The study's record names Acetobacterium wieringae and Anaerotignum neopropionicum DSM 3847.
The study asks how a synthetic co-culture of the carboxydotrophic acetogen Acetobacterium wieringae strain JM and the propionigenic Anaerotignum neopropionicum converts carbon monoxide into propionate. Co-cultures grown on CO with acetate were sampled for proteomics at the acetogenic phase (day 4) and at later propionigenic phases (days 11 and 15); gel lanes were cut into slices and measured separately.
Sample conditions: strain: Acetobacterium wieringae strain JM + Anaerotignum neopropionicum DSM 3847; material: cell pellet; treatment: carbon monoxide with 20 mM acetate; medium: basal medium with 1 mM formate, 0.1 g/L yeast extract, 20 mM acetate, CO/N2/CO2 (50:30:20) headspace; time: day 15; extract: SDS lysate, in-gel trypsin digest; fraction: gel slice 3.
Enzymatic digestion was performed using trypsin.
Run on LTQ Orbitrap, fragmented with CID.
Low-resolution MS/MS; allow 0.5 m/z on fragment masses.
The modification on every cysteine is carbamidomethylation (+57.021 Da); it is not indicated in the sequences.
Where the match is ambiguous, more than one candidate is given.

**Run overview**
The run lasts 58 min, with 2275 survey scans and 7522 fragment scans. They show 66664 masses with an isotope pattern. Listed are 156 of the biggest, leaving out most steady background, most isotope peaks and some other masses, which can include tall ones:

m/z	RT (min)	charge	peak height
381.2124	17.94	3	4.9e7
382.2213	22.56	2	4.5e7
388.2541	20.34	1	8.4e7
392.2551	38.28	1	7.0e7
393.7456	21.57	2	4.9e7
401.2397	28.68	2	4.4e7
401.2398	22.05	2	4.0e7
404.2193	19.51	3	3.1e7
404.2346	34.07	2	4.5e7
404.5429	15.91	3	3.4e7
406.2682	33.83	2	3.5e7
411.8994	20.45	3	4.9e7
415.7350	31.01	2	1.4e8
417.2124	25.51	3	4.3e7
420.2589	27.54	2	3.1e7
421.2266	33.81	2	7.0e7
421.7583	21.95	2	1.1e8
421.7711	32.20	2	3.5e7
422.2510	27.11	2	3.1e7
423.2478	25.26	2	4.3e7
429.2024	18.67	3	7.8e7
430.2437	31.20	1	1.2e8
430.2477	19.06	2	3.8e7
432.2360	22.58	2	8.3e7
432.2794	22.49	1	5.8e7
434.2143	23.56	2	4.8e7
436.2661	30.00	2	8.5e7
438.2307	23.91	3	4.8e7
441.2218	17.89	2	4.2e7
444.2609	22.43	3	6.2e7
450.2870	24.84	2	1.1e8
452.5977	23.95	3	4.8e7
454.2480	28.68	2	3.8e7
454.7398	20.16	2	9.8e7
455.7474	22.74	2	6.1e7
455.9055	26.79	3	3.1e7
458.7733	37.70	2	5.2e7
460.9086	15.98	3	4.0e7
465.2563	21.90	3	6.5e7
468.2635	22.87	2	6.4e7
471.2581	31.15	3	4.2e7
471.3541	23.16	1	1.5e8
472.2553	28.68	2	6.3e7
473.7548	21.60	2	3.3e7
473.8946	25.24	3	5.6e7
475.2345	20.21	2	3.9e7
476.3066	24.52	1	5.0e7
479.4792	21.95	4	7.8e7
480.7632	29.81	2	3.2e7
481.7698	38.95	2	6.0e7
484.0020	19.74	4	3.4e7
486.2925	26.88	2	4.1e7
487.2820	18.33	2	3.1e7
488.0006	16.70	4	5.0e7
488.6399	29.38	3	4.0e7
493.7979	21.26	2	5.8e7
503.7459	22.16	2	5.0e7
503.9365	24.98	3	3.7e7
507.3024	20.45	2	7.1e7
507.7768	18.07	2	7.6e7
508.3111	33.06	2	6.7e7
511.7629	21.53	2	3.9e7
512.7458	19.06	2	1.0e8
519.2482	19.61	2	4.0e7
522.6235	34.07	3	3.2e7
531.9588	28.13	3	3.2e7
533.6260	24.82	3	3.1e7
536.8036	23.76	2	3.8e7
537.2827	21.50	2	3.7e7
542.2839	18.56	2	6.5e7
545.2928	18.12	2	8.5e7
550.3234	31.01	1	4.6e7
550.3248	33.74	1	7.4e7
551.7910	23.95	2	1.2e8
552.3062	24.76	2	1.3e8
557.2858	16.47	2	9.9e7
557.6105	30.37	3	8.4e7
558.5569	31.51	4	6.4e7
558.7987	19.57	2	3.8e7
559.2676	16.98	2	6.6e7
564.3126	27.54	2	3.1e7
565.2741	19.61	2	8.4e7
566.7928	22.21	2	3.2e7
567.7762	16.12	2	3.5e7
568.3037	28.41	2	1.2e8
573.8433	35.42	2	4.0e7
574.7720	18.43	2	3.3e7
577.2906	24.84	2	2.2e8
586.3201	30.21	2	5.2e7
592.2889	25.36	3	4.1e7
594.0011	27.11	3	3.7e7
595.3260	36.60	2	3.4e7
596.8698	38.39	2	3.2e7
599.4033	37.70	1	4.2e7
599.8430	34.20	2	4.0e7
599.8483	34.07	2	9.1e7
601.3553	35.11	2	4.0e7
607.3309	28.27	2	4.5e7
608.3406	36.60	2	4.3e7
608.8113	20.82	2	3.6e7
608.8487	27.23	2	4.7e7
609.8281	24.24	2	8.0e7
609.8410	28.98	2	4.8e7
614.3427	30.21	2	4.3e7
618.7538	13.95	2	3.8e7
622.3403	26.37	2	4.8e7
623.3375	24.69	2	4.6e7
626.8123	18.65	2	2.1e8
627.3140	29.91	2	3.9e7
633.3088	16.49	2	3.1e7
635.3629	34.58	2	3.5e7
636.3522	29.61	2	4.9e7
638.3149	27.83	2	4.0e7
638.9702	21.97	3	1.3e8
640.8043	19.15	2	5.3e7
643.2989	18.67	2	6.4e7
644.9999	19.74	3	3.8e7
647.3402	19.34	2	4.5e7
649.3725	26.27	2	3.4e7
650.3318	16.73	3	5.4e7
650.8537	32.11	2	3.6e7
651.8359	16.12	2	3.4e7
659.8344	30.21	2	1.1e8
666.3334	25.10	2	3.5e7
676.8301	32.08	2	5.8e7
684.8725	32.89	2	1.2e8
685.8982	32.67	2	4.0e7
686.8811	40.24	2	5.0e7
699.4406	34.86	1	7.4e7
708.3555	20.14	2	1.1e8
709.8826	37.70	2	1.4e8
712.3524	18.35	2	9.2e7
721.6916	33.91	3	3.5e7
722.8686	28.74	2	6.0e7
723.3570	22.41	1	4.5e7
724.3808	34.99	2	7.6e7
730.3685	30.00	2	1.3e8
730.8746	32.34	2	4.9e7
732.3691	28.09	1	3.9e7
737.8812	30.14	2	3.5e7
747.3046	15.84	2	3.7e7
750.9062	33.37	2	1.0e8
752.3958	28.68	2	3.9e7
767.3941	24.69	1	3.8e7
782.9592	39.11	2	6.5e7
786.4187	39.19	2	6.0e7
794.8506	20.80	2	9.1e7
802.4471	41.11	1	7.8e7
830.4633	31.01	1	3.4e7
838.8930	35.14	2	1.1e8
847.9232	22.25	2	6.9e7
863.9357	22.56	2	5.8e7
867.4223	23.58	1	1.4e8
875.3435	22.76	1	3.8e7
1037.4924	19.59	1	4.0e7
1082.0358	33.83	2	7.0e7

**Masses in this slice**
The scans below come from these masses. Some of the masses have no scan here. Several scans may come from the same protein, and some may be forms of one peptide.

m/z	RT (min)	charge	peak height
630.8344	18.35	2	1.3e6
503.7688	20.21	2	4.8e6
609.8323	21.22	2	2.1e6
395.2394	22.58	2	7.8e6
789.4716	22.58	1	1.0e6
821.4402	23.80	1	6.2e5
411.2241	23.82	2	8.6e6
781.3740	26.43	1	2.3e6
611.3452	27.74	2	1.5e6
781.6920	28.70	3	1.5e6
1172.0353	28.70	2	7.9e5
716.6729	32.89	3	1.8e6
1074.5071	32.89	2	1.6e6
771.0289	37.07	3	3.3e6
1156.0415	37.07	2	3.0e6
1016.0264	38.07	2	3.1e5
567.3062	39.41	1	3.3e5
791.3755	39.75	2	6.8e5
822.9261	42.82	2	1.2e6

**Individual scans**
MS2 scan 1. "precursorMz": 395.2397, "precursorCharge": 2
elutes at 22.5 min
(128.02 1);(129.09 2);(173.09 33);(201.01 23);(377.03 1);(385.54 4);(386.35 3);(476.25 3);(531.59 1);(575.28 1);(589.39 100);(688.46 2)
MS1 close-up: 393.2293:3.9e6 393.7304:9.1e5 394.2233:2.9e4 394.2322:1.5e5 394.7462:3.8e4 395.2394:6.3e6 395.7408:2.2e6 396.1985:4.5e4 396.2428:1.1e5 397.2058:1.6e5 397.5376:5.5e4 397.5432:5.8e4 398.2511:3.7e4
Marked peaks: y1-H2O+ = 129.09; a2+ = 173.09; b2+ = 201.01; y4+ = 476.25; y5+ = 589.39
Best match: TVLELSK, confident, 99%
Source protein: 4-hydroxy-tetrahydrodipicolinate synthase (dapA, A0A136WD15, Anaerotignum neopropionicum)

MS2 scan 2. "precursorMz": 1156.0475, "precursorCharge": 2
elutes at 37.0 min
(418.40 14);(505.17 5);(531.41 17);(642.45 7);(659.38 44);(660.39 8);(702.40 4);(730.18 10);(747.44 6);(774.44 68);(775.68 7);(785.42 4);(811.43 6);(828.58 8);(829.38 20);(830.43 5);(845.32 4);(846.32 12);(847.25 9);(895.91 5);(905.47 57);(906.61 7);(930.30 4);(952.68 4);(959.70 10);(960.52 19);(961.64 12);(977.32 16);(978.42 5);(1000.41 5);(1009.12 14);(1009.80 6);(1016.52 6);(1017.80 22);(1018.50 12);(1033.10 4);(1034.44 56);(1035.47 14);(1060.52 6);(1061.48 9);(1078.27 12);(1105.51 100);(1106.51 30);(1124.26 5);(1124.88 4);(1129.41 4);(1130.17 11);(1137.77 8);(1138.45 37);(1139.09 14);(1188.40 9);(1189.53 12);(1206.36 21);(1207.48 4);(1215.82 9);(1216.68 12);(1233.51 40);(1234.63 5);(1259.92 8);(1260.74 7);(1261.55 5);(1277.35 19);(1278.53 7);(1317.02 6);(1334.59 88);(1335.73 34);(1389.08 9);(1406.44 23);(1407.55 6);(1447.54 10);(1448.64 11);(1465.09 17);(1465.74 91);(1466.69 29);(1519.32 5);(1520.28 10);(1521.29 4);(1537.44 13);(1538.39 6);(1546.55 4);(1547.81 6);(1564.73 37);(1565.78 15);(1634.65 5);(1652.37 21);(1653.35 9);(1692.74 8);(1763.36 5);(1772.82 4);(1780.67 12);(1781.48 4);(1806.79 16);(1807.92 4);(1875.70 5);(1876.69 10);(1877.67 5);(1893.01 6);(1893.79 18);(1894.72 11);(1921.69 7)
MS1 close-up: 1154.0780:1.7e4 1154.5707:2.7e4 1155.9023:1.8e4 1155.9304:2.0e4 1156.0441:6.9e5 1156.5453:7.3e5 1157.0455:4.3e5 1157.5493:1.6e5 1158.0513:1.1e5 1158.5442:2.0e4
Marked peaks: y3+ = 418.40; b4+ = 505.17; y4+ = 531.41; y5-NH3+ = 642.45; y5+ = 659.38; y5+ isotope = 660.39; b6-NH3+ = 730.18; b6+ = 747.44; y6+ = 774.44; b7-H2O+ = 828.58; b7-NH3+ = 829.38; b7-NH3+ isotope = 830.43; b7+ = 846.32; y7+ = 905.47; y7+ isotope = 906.61; b8-NH3+ = 960.52; b8+ = 977.32; b8+ isotope = 978.42; y17-H2O++ = 1009.12; y8-H2O+ = 1016.52; y8+ = 1034.44; y8+ isotope = 1035.47; b9-H2O+ = 1060.52; b9-NH3+ = 1061.48; b9+ = 1078.27; y9+ = 1105.51; y9+ isotope = 1106.51; b10-NH3+ = 1189.53; b10+ = 1206.36; b10+ isotope = 1207.48; y10+ = 1233.51; y10+ isotope = 1234.63; y11+ = 1334.59; y11+ isotope = 1335.73; b12+ = 1406.44; b12+ isotope = 1407.55; y12-H2O+ = 1447.54; y12-NH3+ = 1448.64; y12+ = 1465.74; y12+ isotope = 1466.69; b13+ = 1537.44; b13+ isotope = 1538.39; y13-H2O+ = 1546.55; y13-NH3+ = 1547.81; y13+ = 1564.73; y13+ isotope = 1565.78; b14-H2O+ = 1634.65; y14+ = 1692.74; b15+ = 1780.67; b15+ isotope = 1781.48; y15+ = 1806.79; y15+ isotope = 1807.92; b16-H2O+ = 1875.70; b16-NH3+ = 1876.69; b16-NH3+ isotope = 1877.67; b16+ = 1893.79; b16+ isotope = 1894.72; y16+ = 1921.69
Best match: YILDNQVMTQAEMDQLNER, confident, 99%
Source protein: Thiamine pyrophosphate-dependent dehydrogenase E1 component subunit alpha (FXB42_07610, A0A5D0WQH5, Acetobacterium wieringae)

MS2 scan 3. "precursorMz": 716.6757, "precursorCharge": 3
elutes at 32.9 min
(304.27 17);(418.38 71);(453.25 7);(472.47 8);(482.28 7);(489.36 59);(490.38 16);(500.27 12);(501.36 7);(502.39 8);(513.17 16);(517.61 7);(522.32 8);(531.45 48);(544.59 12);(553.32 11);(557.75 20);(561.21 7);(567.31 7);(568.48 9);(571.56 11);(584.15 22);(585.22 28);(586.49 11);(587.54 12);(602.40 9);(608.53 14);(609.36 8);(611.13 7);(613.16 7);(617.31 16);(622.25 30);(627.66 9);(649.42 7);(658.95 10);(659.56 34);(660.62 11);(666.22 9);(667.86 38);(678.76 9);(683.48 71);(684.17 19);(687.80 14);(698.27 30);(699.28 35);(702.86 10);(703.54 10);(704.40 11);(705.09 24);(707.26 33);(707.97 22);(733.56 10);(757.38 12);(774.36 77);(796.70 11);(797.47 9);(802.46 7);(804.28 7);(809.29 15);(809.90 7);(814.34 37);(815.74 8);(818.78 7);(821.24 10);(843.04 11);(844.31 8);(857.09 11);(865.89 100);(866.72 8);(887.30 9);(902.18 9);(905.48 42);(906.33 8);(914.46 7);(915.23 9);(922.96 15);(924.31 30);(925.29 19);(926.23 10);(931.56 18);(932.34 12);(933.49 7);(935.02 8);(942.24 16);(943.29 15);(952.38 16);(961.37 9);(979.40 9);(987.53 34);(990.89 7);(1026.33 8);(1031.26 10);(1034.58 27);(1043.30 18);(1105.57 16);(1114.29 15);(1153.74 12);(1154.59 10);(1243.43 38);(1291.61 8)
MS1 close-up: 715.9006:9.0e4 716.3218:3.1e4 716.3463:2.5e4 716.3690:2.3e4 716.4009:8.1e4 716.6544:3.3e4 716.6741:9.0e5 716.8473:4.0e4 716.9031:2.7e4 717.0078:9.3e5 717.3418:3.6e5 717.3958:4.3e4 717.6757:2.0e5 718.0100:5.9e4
Against scan 2, this peptide measures about 163.08 Da lighter. Recurring here: scan 2's y3+, y4+, y5+, y6+, y7+, y8+ and y9+. Shifted by that mass: that scan's b7+ to 683.48 (b6+ here), b8+ to 814.34 (b7+ here), b12+ to 1243.43 (b11+ here).
Marked peaks: y2+ = 304.27; y3+ = 418.38; y7++ = 453.25; b9++ = 522.32; y4+ = 531.45; y9++ = 553.32; b5-NH3+ = 567.31; y10++ = 617.31; b11++ = 622.25; y5+ = 659.56; y5+ isotope = 660.62; y11++ = 667.86; b6+ = 683.48; y12++ = 733.56; y6-NH3+ = 757.38; y6+ = 774.36; b7+ = 814.34; b15-H2O++ = 857.09; b15++ = 865.89; y7+ = 905.48; y7+ isotope = 906.33; b16++ = 922.96; y16++ = 961.37; b17++ = 987.53; y8+ = 1034.58; y9+ = 1105.57; b11+ = 1243.43
Best match: ILDNQVMTQAEMDQLNER, confident, 99%
Source protein: Thiamine pyrophosphate-dependent dehydrogenase E1 component subunit alpha (FXB42_07610, A0A5D0WQH5, Acetobacterium wieringae)

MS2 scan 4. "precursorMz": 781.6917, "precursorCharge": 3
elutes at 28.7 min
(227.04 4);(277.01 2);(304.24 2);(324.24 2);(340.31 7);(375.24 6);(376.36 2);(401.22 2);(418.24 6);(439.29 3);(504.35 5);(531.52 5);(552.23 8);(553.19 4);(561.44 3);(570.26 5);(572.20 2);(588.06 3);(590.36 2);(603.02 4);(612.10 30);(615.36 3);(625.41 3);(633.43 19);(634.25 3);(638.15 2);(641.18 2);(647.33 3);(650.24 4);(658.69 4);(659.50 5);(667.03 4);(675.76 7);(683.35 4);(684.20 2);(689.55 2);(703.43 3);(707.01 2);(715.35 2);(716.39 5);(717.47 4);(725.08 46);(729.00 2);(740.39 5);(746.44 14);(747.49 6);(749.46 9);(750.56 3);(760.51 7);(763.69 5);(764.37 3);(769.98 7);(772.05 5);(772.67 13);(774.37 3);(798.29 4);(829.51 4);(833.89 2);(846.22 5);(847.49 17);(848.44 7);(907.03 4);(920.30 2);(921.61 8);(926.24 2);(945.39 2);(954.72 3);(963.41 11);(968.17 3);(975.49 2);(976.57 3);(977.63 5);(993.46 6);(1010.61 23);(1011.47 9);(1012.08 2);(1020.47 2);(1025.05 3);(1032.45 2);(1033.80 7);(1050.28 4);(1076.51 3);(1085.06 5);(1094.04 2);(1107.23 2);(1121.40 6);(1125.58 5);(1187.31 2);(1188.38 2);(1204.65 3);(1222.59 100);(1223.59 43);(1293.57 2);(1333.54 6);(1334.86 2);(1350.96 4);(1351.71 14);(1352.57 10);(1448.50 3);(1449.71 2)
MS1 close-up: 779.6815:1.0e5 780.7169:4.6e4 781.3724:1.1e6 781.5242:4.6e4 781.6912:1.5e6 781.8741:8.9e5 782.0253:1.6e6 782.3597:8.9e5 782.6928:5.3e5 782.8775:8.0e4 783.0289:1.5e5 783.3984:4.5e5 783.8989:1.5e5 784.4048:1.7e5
Relative to scan 2, this peptide measures about 31.97 Da heavier. Shared peaks include that scan's y3+, y5+ and y6+.
Marked peaks: y3+ = 418.24; y9-H2O++ = 552.23; y9++ = 561.44; b10++ = 612.10; y10++ = 625.41; b11++ = 647.33; y5+ = 659.50; y12++ = 749.46; y6+ = 774.37; b7-NH3+ = 829.51; b15++ = 907.03; y7+ = 921.61; b16++ = 963.41; y16++ = 977.63; b8+ = 993.46; b18++ = 1085.06; y9+ = 1121.40; b10+ = 1222.59; b10+ isotope = 1223.59
Best match: YILDNQVM[Oxidation]TQAEM[Oxidation]DQLNER, confident, 98%
Source protein: Thiamine pyrophosphate-dependent dehydrogenase E1 component subunit alpha (FXB42_07610, A0A5D0WQH5, Acetobacterium wieringae)

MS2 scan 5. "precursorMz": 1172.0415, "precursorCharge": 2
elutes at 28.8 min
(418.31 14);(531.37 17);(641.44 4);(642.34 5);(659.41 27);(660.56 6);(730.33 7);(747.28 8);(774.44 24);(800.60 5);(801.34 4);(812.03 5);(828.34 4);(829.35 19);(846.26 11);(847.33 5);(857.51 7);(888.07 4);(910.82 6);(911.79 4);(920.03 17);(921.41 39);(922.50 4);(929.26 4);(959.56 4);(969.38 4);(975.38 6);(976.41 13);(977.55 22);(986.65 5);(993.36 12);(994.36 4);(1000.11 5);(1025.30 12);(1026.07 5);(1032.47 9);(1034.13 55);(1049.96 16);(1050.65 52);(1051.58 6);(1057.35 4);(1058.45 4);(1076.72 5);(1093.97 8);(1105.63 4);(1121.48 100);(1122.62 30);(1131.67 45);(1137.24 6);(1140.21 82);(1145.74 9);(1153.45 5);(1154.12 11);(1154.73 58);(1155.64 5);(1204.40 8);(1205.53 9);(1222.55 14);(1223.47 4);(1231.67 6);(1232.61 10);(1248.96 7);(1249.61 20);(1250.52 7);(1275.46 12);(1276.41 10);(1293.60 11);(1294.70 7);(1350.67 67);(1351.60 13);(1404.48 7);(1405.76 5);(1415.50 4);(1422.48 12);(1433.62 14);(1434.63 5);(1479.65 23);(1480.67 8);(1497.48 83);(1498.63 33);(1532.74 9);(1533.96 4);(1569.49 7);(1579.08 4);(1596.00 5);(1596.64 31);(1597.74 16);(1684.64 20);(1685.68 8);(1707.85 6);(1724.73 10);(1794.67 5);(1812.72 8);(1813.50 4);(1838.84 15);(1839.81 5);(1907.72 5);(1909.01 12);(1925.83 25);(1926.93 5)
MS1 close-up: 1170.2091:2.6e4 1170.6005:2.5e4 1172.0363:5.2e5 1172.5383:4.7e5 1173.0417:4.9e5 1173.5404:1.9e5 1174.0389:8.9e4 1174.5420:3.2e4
The same neutral mass as scan 4, at another charge and at about the same time. Recurring here: scan 4's b8+, b10+, y3+, y5+, y6+, y7+, y9+ and y16++.
Marked peaks: y3+ = 418.31; y4+ = 531.37; y5-H2O+ = 641.44; y5-NH3+ = 642.34; y5+ = 659.41; y5+ isotope = 660.56; b6-NH3+ = 730.33; b6+ = 747.28; y6+ = 774.44; b7-H2O+ = 828.34; b7-NH3+ = 829.35; b7+ = 846.26; b7+ isotope = 847.33; y15++ = 920.03; y7+ = 921.41; y7+ isotope = 922.50; b8-H2O+ = 975.38; b8-NH3+ = 976.41; y16++ = 977.55; b8+ = 993.36; b8+ isotope = 994.36; y8-H2O+ = 1032.47; y17++ = 1034.13; y8+ = 1050.65; y8+ isotope = 1051.58; y9+ = 1121.48; y9+ isotope = 1122.62; b10-NH3+ = 1205.53; b10+ = 1222.55; b10+ isotope = 1223.47; y10-H2O+ = 1231.67; y10-NH3+ = 1232.61; y10+ = 1249.61; y10+ isotope = 1250.52; b11-H2O+ = 1275.46; b11-H2O+ isotope = 1276.41; b11+ = 1293.60; b11+ isotope = 1294.70; y11+ = 1350.67; y11+ isotope = 1351.60; b12-NH3+ = 1405.76; b12+ = 1422.48; y12-H2O+ = 1479.65; y12-H2O+ isotope = 1480.67; y12+ = 1497.48; y12+ isotope = 1498.63; y13+ = 1596.64; y13+ isotope = 1597.74; b14+ = 1684.64; b14+ isotope = 1685.68; y14-NH3+ = 1707.85; y14+ = 1724.73; b15-H2O+ = 1794.67; b15+ = 1812.72; y15+ = 1838.84; y15+ isotope = 1839.81; b16-H2O+ = 1907.72; b16+ = 1925.83; b16+ isotope = 1926.93
Best match: YILDNQVM[Oxidation]TQAEM[Oxidation]DQLNER, confident, 99%
Source protein: Thiamine pyrophosphate-dependent dehydrogenase E1 component subunit alpha (FXB42_07610, A0A5D0WQH5, Acetobacterium wieringae)

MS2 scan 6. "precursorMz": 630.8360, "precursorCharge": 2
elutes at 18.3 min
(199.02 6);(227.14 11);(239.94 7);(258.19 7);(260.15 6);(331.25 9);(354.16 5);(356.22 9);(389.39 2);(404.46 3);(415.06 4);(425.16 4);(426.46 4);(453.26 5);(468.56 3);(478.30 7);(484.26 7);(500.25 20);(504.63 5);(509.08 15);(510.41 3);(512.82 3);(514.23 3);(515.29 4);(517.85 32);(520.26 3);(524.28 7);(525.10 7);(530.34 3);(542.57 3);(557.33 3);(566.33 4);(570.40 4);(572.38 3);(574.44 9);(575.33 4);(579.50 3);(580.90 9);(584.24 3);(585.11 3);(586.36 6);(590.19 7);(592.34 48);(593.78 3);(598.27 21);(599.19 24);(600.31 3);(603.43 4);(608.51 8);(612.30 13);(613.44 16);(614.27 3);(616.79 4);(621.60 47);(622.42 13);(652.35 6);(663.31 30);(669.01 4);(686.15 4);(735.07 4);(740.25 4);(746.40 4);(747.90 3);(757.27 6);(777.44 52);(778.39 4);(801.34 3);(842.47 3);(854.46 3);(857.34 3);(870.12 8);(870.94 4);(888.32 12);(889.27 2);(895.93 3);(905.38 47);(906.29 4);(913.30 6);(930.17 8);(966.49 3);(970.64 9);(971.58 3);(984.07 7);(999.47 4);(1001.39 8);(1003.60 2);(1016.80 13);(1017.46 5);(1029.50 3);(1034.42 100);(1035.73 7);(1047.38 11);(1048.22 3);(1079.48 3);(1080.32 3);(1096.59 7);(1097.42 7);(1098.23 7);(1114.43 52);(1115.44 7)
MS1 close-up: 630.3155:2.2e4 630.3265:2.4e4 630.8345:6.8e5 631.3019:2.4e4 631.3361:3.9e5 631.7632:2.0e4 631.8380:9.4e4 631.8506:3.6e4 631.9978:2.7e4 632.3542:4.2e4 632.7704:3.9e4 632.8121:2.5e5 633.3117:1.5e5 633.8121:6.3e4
Marked peaks: none
Best match: not identified

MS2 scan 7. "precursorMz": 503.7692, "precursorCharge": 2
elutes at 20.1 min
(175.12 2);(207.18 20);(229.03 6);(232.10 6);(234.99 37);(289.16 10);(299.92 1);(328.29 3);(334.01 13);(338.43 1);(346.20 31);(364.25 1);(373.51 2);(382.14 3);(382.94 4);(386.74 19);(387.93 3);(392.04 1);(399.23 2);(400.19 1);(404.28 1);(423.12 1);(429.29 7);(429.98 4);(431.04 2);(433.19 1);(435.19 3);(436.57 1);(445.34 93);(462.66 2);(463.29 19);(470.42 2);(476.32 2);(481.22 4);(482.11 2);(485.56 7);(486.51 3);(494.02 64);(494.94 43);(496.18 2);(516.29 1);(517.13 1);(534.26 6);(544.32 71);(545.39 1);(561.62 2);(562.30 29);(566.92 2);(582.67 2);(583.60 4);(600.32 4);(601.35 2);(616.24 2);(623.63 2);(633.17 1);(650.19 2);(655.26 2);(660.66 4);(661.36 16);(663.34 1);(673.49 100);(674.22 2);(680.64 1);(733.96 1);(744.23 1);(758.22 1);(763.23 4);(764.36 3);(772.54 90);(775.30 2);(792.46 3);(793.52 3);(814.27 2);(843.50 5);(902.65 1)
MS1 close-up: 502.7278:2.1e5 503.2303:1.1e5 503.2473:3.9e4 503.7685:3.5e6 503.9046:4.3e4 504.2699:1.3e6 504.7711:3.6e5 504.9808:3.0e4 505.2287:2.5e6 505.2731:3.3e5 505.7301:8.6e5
Marked peaks: y1+ = 175.12; a2+ = 207.18; y2+ = 232.10; b2+ = 234.99; b3+ = 334.01; y3+ = 346.20; y7++ = 386.74; a4+ = 435.19; y4+ = 445.34; b4+ = 463.29; a5+ = 534.26; y5+ = 544.32; y5+ isotope = 545.39; b5+ = 562.30; y6-H2O+ = 655.26; b6+ = 661.36; y6+ = 673.49; y7+ = 772.54; b8-H2O+ = 814.27; y8+ = 843.50
Best match: YAVEVVNGR, confident, 99%
Source protein: 4-hydroxy-tetrahydrodipicolinate synthase (dapA, A0A136WD15, Anaerotignum neopropionicum)

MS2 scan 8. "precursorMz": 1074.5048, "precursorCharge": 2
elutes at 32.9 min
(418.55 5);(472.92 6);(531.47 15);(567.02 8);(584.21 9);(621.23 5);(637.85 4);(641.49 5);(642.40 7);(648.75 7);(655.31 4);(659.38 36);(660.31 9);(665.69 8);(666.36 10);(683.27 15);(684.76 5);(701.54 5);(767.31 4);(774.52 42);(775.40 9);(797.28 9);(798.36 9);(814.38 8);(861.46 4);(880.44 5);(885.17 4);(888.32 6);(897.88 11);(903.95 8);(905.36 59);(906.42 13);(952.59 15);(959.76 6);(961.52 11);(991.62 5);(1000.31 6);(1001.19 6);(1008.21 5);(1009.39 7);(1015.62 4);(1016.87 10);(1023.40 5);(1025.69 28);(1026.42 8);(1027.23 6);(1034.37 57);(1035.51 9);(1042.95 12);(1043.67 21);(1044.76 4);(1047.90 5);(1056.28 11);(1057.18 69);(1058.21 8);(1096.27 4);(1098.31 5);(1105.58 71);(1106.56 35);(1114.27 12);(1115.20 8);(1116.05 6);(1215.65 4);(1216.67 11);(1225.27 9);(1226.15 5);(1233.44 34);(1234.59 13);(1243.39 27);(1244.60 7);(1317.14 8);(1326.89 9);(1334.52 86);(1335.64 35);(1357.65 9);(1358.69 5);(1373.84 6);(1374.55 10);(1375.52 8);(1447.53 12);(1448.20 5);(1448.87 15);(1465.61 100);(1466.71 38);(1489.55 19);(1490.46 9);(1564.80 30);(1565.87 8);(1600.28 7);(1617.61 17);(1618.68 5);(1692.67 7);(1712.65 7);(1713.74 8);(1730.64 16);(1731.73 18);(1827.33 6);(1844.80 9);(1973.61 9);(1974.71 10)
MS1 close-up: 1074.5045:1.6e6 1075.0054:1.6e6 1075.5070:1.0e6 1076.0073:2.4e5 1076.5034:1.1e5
The same neutral mass as scan 3, at another charge and at about the same time. Recurring here: that scan's b11+, y4+, y5+, y6+, y7+, y8+, y9+ and y16++.
Marked peaks: y4+ = 531.47; b5-NH3+ = 567.02; b5+ = 584.21; y5-NH3+ = 642.40; a6+ = 655.31; y5+ = 659.38; y5+ isotope = 660.31; b6-NH3+ = 666.36; b6+ = 683.27; y6+ = 774.52; y6+ isotope = 775.40; b7-NH3+ = 797.28; b7+ = 814.38; y7-NH3+ = 888.32; y15++ = 903.95; y7+ = 905.36; y7+ isotope = 906.42; y16-H2O++ = 952.59; y16++ = 961.52; b9-NH3+ = 1026.42; b9-NH3+ isotope = 1027.23; y8+ = 1034.37; y8+ isotope = 1035.51; b9+ = 1043.67; b9+ isotope = 1044.76; y9+ = 1105.58; y9+ isotope = 1106.56; b10+ = 1114.27; b10+ isotope = 1115.20; y10+ = 1233.44; y10+ isotope = 1234.59; b11+ = 1243.39; y11+ = 1334.52; y11+ isotope = 1335.64; b12-NH3+ = 1357.65; b12-NH3+ isotope = 1358.69; b12+ = 1374.55; b12+ isotope = 1375.52; y12-H2O+ = 1447.53; y12+ = 1465.61; y12+ isotope = 1466.71; b13+ = 1489.55; b13+ isotope = 1490.46; y13+ = 1564.80; y13+ isotope = 1565.87; b14+ = 1617.61; b14+ isotope = 1618.68; y14+ = 1692.67; b15-H2O+ = 1712.65; b15+ = 1730.64; b15+ isotope = 1731.73; b16+ = 1844.80; b17+ = 1973.61; b17+ isotope = 1974.71
Best match: ILDNQVMTQAEMDQLNER, confident, 99%
Source protein: Thiamine pyrophosphate-dependent dehydrogenase E1 component subunit alpha (FXB42_07610, A0A5D0WQH5, Acetobacterium wieringae)

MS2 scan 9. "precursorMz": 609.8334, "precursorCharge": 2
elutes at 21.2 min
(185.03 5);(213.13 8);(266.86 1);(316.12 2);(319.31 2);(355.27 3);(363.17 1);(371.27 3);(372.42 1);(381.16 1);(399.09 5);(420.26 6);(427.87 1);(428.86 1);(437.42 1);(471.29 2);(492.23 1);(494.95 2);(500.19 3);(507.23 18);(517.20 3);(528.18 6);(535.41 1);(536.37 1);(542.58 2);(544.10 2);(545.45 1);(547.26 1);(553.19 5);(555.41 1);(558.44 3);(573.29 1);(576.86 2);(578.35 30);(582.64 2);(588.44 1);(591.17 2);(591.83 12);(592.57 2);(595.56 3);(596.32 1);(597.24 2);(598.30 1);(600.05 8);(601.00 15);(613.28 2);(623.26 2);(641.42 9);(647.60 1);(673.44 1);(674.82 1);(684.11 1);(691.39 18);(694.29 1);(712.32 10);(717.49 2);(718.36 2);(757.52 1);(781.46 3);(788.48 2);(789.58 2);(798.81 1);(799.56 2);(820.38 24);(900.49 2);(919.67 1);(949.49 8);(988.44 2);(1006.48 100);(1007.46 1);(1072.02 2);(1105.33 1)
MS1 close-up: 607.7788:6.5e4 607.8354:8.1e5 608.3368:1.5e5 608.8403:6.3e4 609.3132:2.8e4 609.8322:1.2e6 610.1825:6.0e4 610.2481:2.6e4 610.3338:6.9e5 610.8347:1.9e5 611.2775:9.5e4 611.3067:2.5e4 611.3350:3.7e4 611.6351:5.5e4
Marked peaks: a2+ = 185.03; b2+ = 213.13; y3+ = 319.31; a4+ = 371.27; b4+ = 399.09; y4+ = 420.26; a5+ = 500.19; y5+ = 507.23; b5+ = 528.18; y11++ = 553.19; y6+ = 578.35; parent-H2O++ = 601.00; b6-H2O+ = 623.26; b6+ = 641.42; y7+ = 691.39; b7+ = 712.32; b8-H2O+ = 781.46; b8+ = 799.56; y8+ = 820.38; b9+ = 900.49; y9+ = 949.49; y10+ = 1006.48; y10+ isotope = 1007.46
Best match: LVGEEIASTTAK, confident, 99%
Source protein: Isonitrile hydratase (inhA, A0A136WB18, Anaerotignum neopropionicum)

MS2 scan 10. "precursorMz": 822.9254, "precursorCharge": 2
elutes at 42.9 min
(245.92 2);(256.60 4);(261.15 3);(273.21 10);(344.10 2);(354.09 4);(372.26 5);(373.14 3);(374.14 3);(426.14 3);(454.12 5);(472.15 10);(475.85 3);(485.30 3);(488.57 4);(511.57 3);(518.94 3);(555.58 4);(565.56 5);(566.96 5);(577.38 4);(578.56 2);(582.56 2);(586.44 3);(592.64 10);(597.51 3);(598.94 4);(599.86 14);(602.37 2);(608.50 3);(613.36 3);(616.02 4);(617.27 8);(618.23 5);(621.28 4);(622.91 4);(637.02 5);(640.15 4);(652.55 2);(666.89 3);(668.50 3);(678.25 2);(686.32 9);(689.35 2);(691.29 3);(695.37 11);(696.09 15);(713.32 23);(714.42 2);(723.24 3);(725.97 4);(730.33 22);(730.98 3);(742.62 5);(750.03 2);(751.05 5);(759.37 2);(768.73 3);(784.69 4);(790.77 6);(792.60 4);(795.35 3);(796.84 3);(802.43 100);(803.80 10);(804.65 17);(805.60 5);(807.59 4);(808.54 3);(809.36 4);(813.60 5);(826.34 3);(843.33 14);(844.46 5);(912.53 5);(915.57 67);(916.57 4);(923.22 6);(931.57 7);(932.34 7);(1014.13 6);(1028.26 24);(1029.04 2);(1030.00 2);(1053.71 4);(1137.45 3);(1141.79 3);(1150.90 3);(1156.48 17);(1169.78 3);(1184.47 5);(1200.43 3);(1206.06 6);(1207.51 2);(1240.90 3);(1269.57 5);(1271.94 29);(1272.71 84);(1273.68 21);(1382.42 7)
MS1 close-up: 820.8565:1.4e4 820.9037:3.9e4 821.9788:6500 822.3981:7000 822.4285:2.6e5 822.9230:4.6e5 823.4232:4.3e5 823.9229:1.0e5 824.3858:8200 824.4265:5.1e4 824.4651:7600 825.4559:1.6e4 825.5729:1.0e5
Marked peaks: y3+ = 261.15; b5-NH3+ = 472.15; y6+ = 592.64; b6+ = 617.27; b7-NH3+ = 713.32; b7-NH3+ isotope = 714.42; b7+ = 730.33; y8+ = 802.43; b8-NH3+ = 826.34; b8+ = 843.33; b8+ isotope = 844.46; y9+ = 915.57; y9+ isotope = 916.57; y11+ or a11+ = 1156.48; b11+ = 1184.47; y12+ = 1271.94
Best match: SGNDDQILPIMSLGGK, fairly confident, 90%
Source protein: 4-hydroxy-tetrahydrodipicolinate synthase (dapA, A0A136WD15, Anaerotignum neopropionicum)

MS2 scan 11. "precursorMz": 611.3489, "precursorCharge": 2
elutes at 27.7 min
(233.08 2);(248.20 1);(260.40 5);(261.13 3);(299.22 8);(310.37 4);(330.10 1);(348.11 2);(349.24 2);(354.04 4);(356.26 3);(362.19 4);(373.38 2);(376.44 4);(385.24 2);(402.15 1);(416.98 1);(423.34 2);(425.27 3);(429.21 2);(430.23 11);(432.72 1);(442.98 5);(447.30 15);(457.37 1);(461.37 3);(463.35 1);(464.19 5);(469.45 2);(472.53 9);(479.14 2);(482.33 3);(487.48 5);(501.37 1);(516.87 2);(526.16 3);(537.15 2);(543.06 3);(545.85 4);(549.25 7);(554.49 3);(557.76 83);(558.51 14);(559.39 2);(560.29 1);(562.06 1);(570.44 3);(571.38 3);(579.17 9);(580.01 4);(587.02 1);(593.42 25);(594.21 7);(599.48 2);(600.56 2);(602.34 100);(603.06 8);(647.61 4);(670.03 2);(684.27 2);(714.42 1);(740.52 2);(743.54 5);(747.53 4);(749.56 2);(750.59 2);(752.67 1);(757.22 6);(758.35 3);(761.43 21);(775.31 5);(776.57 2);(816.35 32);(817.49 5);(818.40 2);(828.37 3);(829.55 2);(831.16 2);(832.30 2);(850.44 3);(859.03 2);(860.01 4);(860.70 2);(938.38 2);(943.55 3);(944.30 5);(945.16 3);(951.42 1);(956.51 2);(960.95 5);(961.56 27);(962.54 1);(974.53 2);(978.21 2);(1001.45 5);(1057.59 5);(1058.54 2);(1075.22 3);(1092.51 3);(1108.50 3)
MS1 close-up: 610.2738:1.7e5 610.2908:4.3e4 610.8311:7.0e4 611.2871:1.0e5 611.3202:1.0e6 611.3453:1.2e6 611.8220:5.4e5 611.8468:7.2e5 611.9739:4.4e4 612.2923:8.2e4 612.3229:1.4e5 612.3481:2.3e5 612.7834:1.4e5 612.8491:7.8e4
Marked peaks: a2+ = 233.08; b2+ = 261.13; b3+ = 362.19; y4-NH3+ = 430.23; y4+ = 447.30; b4+ = 461.37; y9-H2O++ = 472.53; parent-H2O++ = 602.34; y7+ = 761.43; b7+ = 775.31; y9-H2O+ = 943.55; y9+ = 961.56; y9+ isotope = 962.54; b9+ = 974.53; b10-H2O+ = 1057.59; y10+ = 1108.50
Best match: LFTVNTVAQTK, confident, 99%
Source protein: Isonitrile hydratase (inhA, A0A136WB18, Anaerotignum neopropionicum)

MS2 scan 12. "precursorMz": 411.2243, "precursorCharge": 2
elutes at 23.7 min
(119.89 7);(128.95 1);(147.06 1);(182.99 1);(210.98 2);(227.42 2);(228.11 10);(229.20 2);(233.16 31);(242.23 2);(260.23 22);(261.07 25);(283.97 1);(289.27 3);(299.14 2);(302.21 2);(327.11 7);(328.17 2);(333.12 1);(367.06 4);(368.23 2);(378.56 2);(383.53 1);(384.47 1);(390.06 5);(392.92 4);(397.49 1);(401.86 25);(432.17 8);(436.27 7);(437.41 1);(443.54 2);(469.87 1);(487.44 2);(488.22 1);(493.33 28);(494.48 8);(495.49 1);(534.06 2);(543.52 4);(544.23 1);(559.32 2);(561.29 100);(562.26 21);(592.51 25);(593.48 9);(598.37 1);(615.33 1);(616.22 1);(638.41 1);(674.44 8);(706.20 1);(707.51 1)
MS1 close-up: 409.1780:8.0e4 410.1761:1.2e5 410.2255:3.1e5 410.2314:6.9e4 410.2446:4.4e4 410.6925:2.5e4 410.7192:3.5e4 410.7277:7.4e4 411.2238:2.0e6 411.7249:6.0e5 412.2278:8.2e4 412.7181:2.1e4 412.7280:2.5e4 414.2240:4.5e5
Marked peaks: a2+ = 233.16; y2-H2O+ = 242.23; y2+ = 260.23; b2+ = 261.07; b3+ = 390.06; y4+ = 432.17; y5+ = 561.29; y6+ = 674.44
Best match: FLEGDIK, fairly confident, 85% / something unlisted, doubtful, 15%
Source protein: 4-hydroxy-tetrahydrodipicolinate synthase (dapA, A0A136WD15, Anaerotignum neopropionicum)

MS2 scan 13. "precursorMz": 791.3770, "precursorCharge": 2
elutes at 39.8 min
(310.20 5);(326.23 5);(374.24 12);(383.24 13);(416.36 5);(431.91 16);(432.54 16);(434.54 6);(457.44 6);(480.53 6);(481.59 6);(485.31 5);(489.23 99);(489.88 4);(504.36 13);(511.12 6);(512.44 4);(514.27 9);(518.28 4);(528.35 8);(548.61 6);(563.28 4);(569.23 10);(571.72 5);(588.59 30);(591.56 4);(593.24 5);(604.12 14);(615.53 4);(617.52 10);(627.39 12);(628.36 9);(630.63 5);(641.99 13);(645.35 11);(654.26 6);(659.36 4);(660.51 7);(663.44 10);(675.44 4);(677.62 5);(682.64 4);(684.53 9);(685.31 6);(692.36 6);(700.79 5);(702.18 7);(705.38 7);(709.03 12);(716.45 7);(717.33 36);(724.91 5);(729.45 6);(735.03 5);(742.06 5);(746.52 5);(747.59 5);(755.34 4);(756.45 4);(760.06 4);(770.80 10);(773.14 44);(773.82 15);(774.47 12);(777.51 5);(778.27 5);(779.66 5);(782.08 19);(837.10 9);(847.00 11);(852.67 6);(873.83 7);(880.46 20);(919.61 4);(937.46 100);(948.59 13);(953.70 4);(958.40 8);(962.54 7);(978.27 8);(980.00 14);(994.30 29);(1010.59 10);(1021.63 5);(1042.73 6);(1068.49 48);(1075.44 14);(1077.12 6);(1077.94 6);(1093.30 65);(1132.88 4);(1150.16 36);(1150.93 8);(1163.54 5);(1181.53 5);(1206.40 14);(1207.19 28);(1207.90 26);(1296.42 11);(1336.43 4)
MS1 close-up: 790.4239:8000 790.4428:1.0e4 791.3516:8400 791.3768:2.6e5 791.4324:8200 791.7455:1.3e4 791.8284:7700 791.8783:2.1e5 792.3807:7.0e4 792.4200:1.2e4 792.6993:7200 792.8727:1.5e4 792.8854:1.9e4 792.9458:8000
Marked peaks: b4-H2O+ = 383.24; y7-H2O++ or y3+ = 431.91; y4+ = 489.23; b5+ = 514.27; y5+ = 588.59; b6-H2O+ = 627.39; b6+ = 645.35; y6+ = 717.33; y7+ = 880.46; y8+ = 937.46; b9+ = 994.30; y9+ = 1068.49; b10-H2O+ = 1075.44; b10+ = 1093.30; y10-H2O+ = 1163.54; y10+ = 1181.53; y11+ = 1296.42
Best match: TALDLMGYEVGPCR, confident, 99%
Source protein: 4-hydroxy-tetrahydrodipicolinate synthase (dapA, A0A136WD15, Anaerotignum neopropionicum)

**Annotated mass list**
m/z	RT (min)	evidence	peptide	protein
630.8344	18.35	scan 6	unknown	-
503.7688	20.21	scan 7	YAVEVVNGR	dapA
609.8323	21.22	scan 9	LVGEEIASTTAK	inhA
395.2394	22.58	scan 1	TVLELSK	dapA
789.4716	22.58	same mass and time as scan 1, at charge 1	TVLELSK	dapA
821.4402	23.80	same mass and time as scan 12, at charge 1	FLEGDIK	dapA
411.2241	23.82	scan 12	FLEGDIK	dapA
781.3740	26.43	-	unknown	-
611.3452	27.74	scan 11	LFTVNTVAQTK	inhA
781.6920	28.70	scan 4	YILDNQVM[Oxidation]TQAEM[Oxidation]DQLNER	Thiamine pyrophosphate-dependent dehydrogenase E1 component subunit alpha (A0A5D0WQH5)
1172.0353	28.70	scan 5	YILDNQVM[Oxidation]TQAEM[Oxidation]DQLNER	Thiamine pyrophosphate-dependent dehydrogenase E1 component subunit alpha (A0A5D0WQH5)
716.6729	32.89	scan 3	ILDNQVMTQAEMDQLNER	Thiamine pyrophosphate-dependent dehydrogenase E1 component subunit alpha (A0A5D0WQH5)
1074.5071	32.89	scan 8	ILDNQVMTQAEMDQLNER	Thiamine pyrophosphate-dependent dehydrogenase E1 component subunit alpha (A0A5D0WQH5)
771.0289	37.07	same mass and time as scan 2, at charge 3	YILDNQVMTQAEMDQLNER	Thiamine pyrophosphate-dependent dehydrogenase E1 component subunit alpha (A0A5D0WQH5)
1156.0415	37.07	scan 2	YILDNQVMTQAEMDQLNER	Thiamine pyrophosphate-dependent dehydrogenase E1 component subunit alpha (A0A5D0WQH5)
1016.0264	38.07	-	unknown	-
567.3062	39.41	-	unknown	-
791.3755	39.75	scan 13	TALDLMGYEVGPCR	dapA
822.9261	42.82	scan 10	SGNDDQILPIMSLGGK	dapA

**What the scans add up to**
- Scans 1, 7, 10, 12 and 13: 5 peptides of 4-hydroxy-tetrahydrodipicolinate synthase (dapA, A0A136WD15, Anaerotignum neopropionicum). These scans cover residues 64-72, 149-155, 187-202, 223-229 and 256-269 of its 294 residues.
- Scans 2, 3, 4, 5 and 8: 2 peptides of Thiamine pyrophosphate-dependent dehydrogenase E1 component subunit alpha (FXB42_07610, A0A5D0WQH5, Acetobacterium wieringae). These scans cover residues 262-280 of its 318 residues.
- Scans 9 and 11: 2 peptides of Isonitrile hydratase (inhA, A0A136WB18, Anaerotignum neopropionicum). These scans cover residues 39-49 and 179-190 of its 201 residues.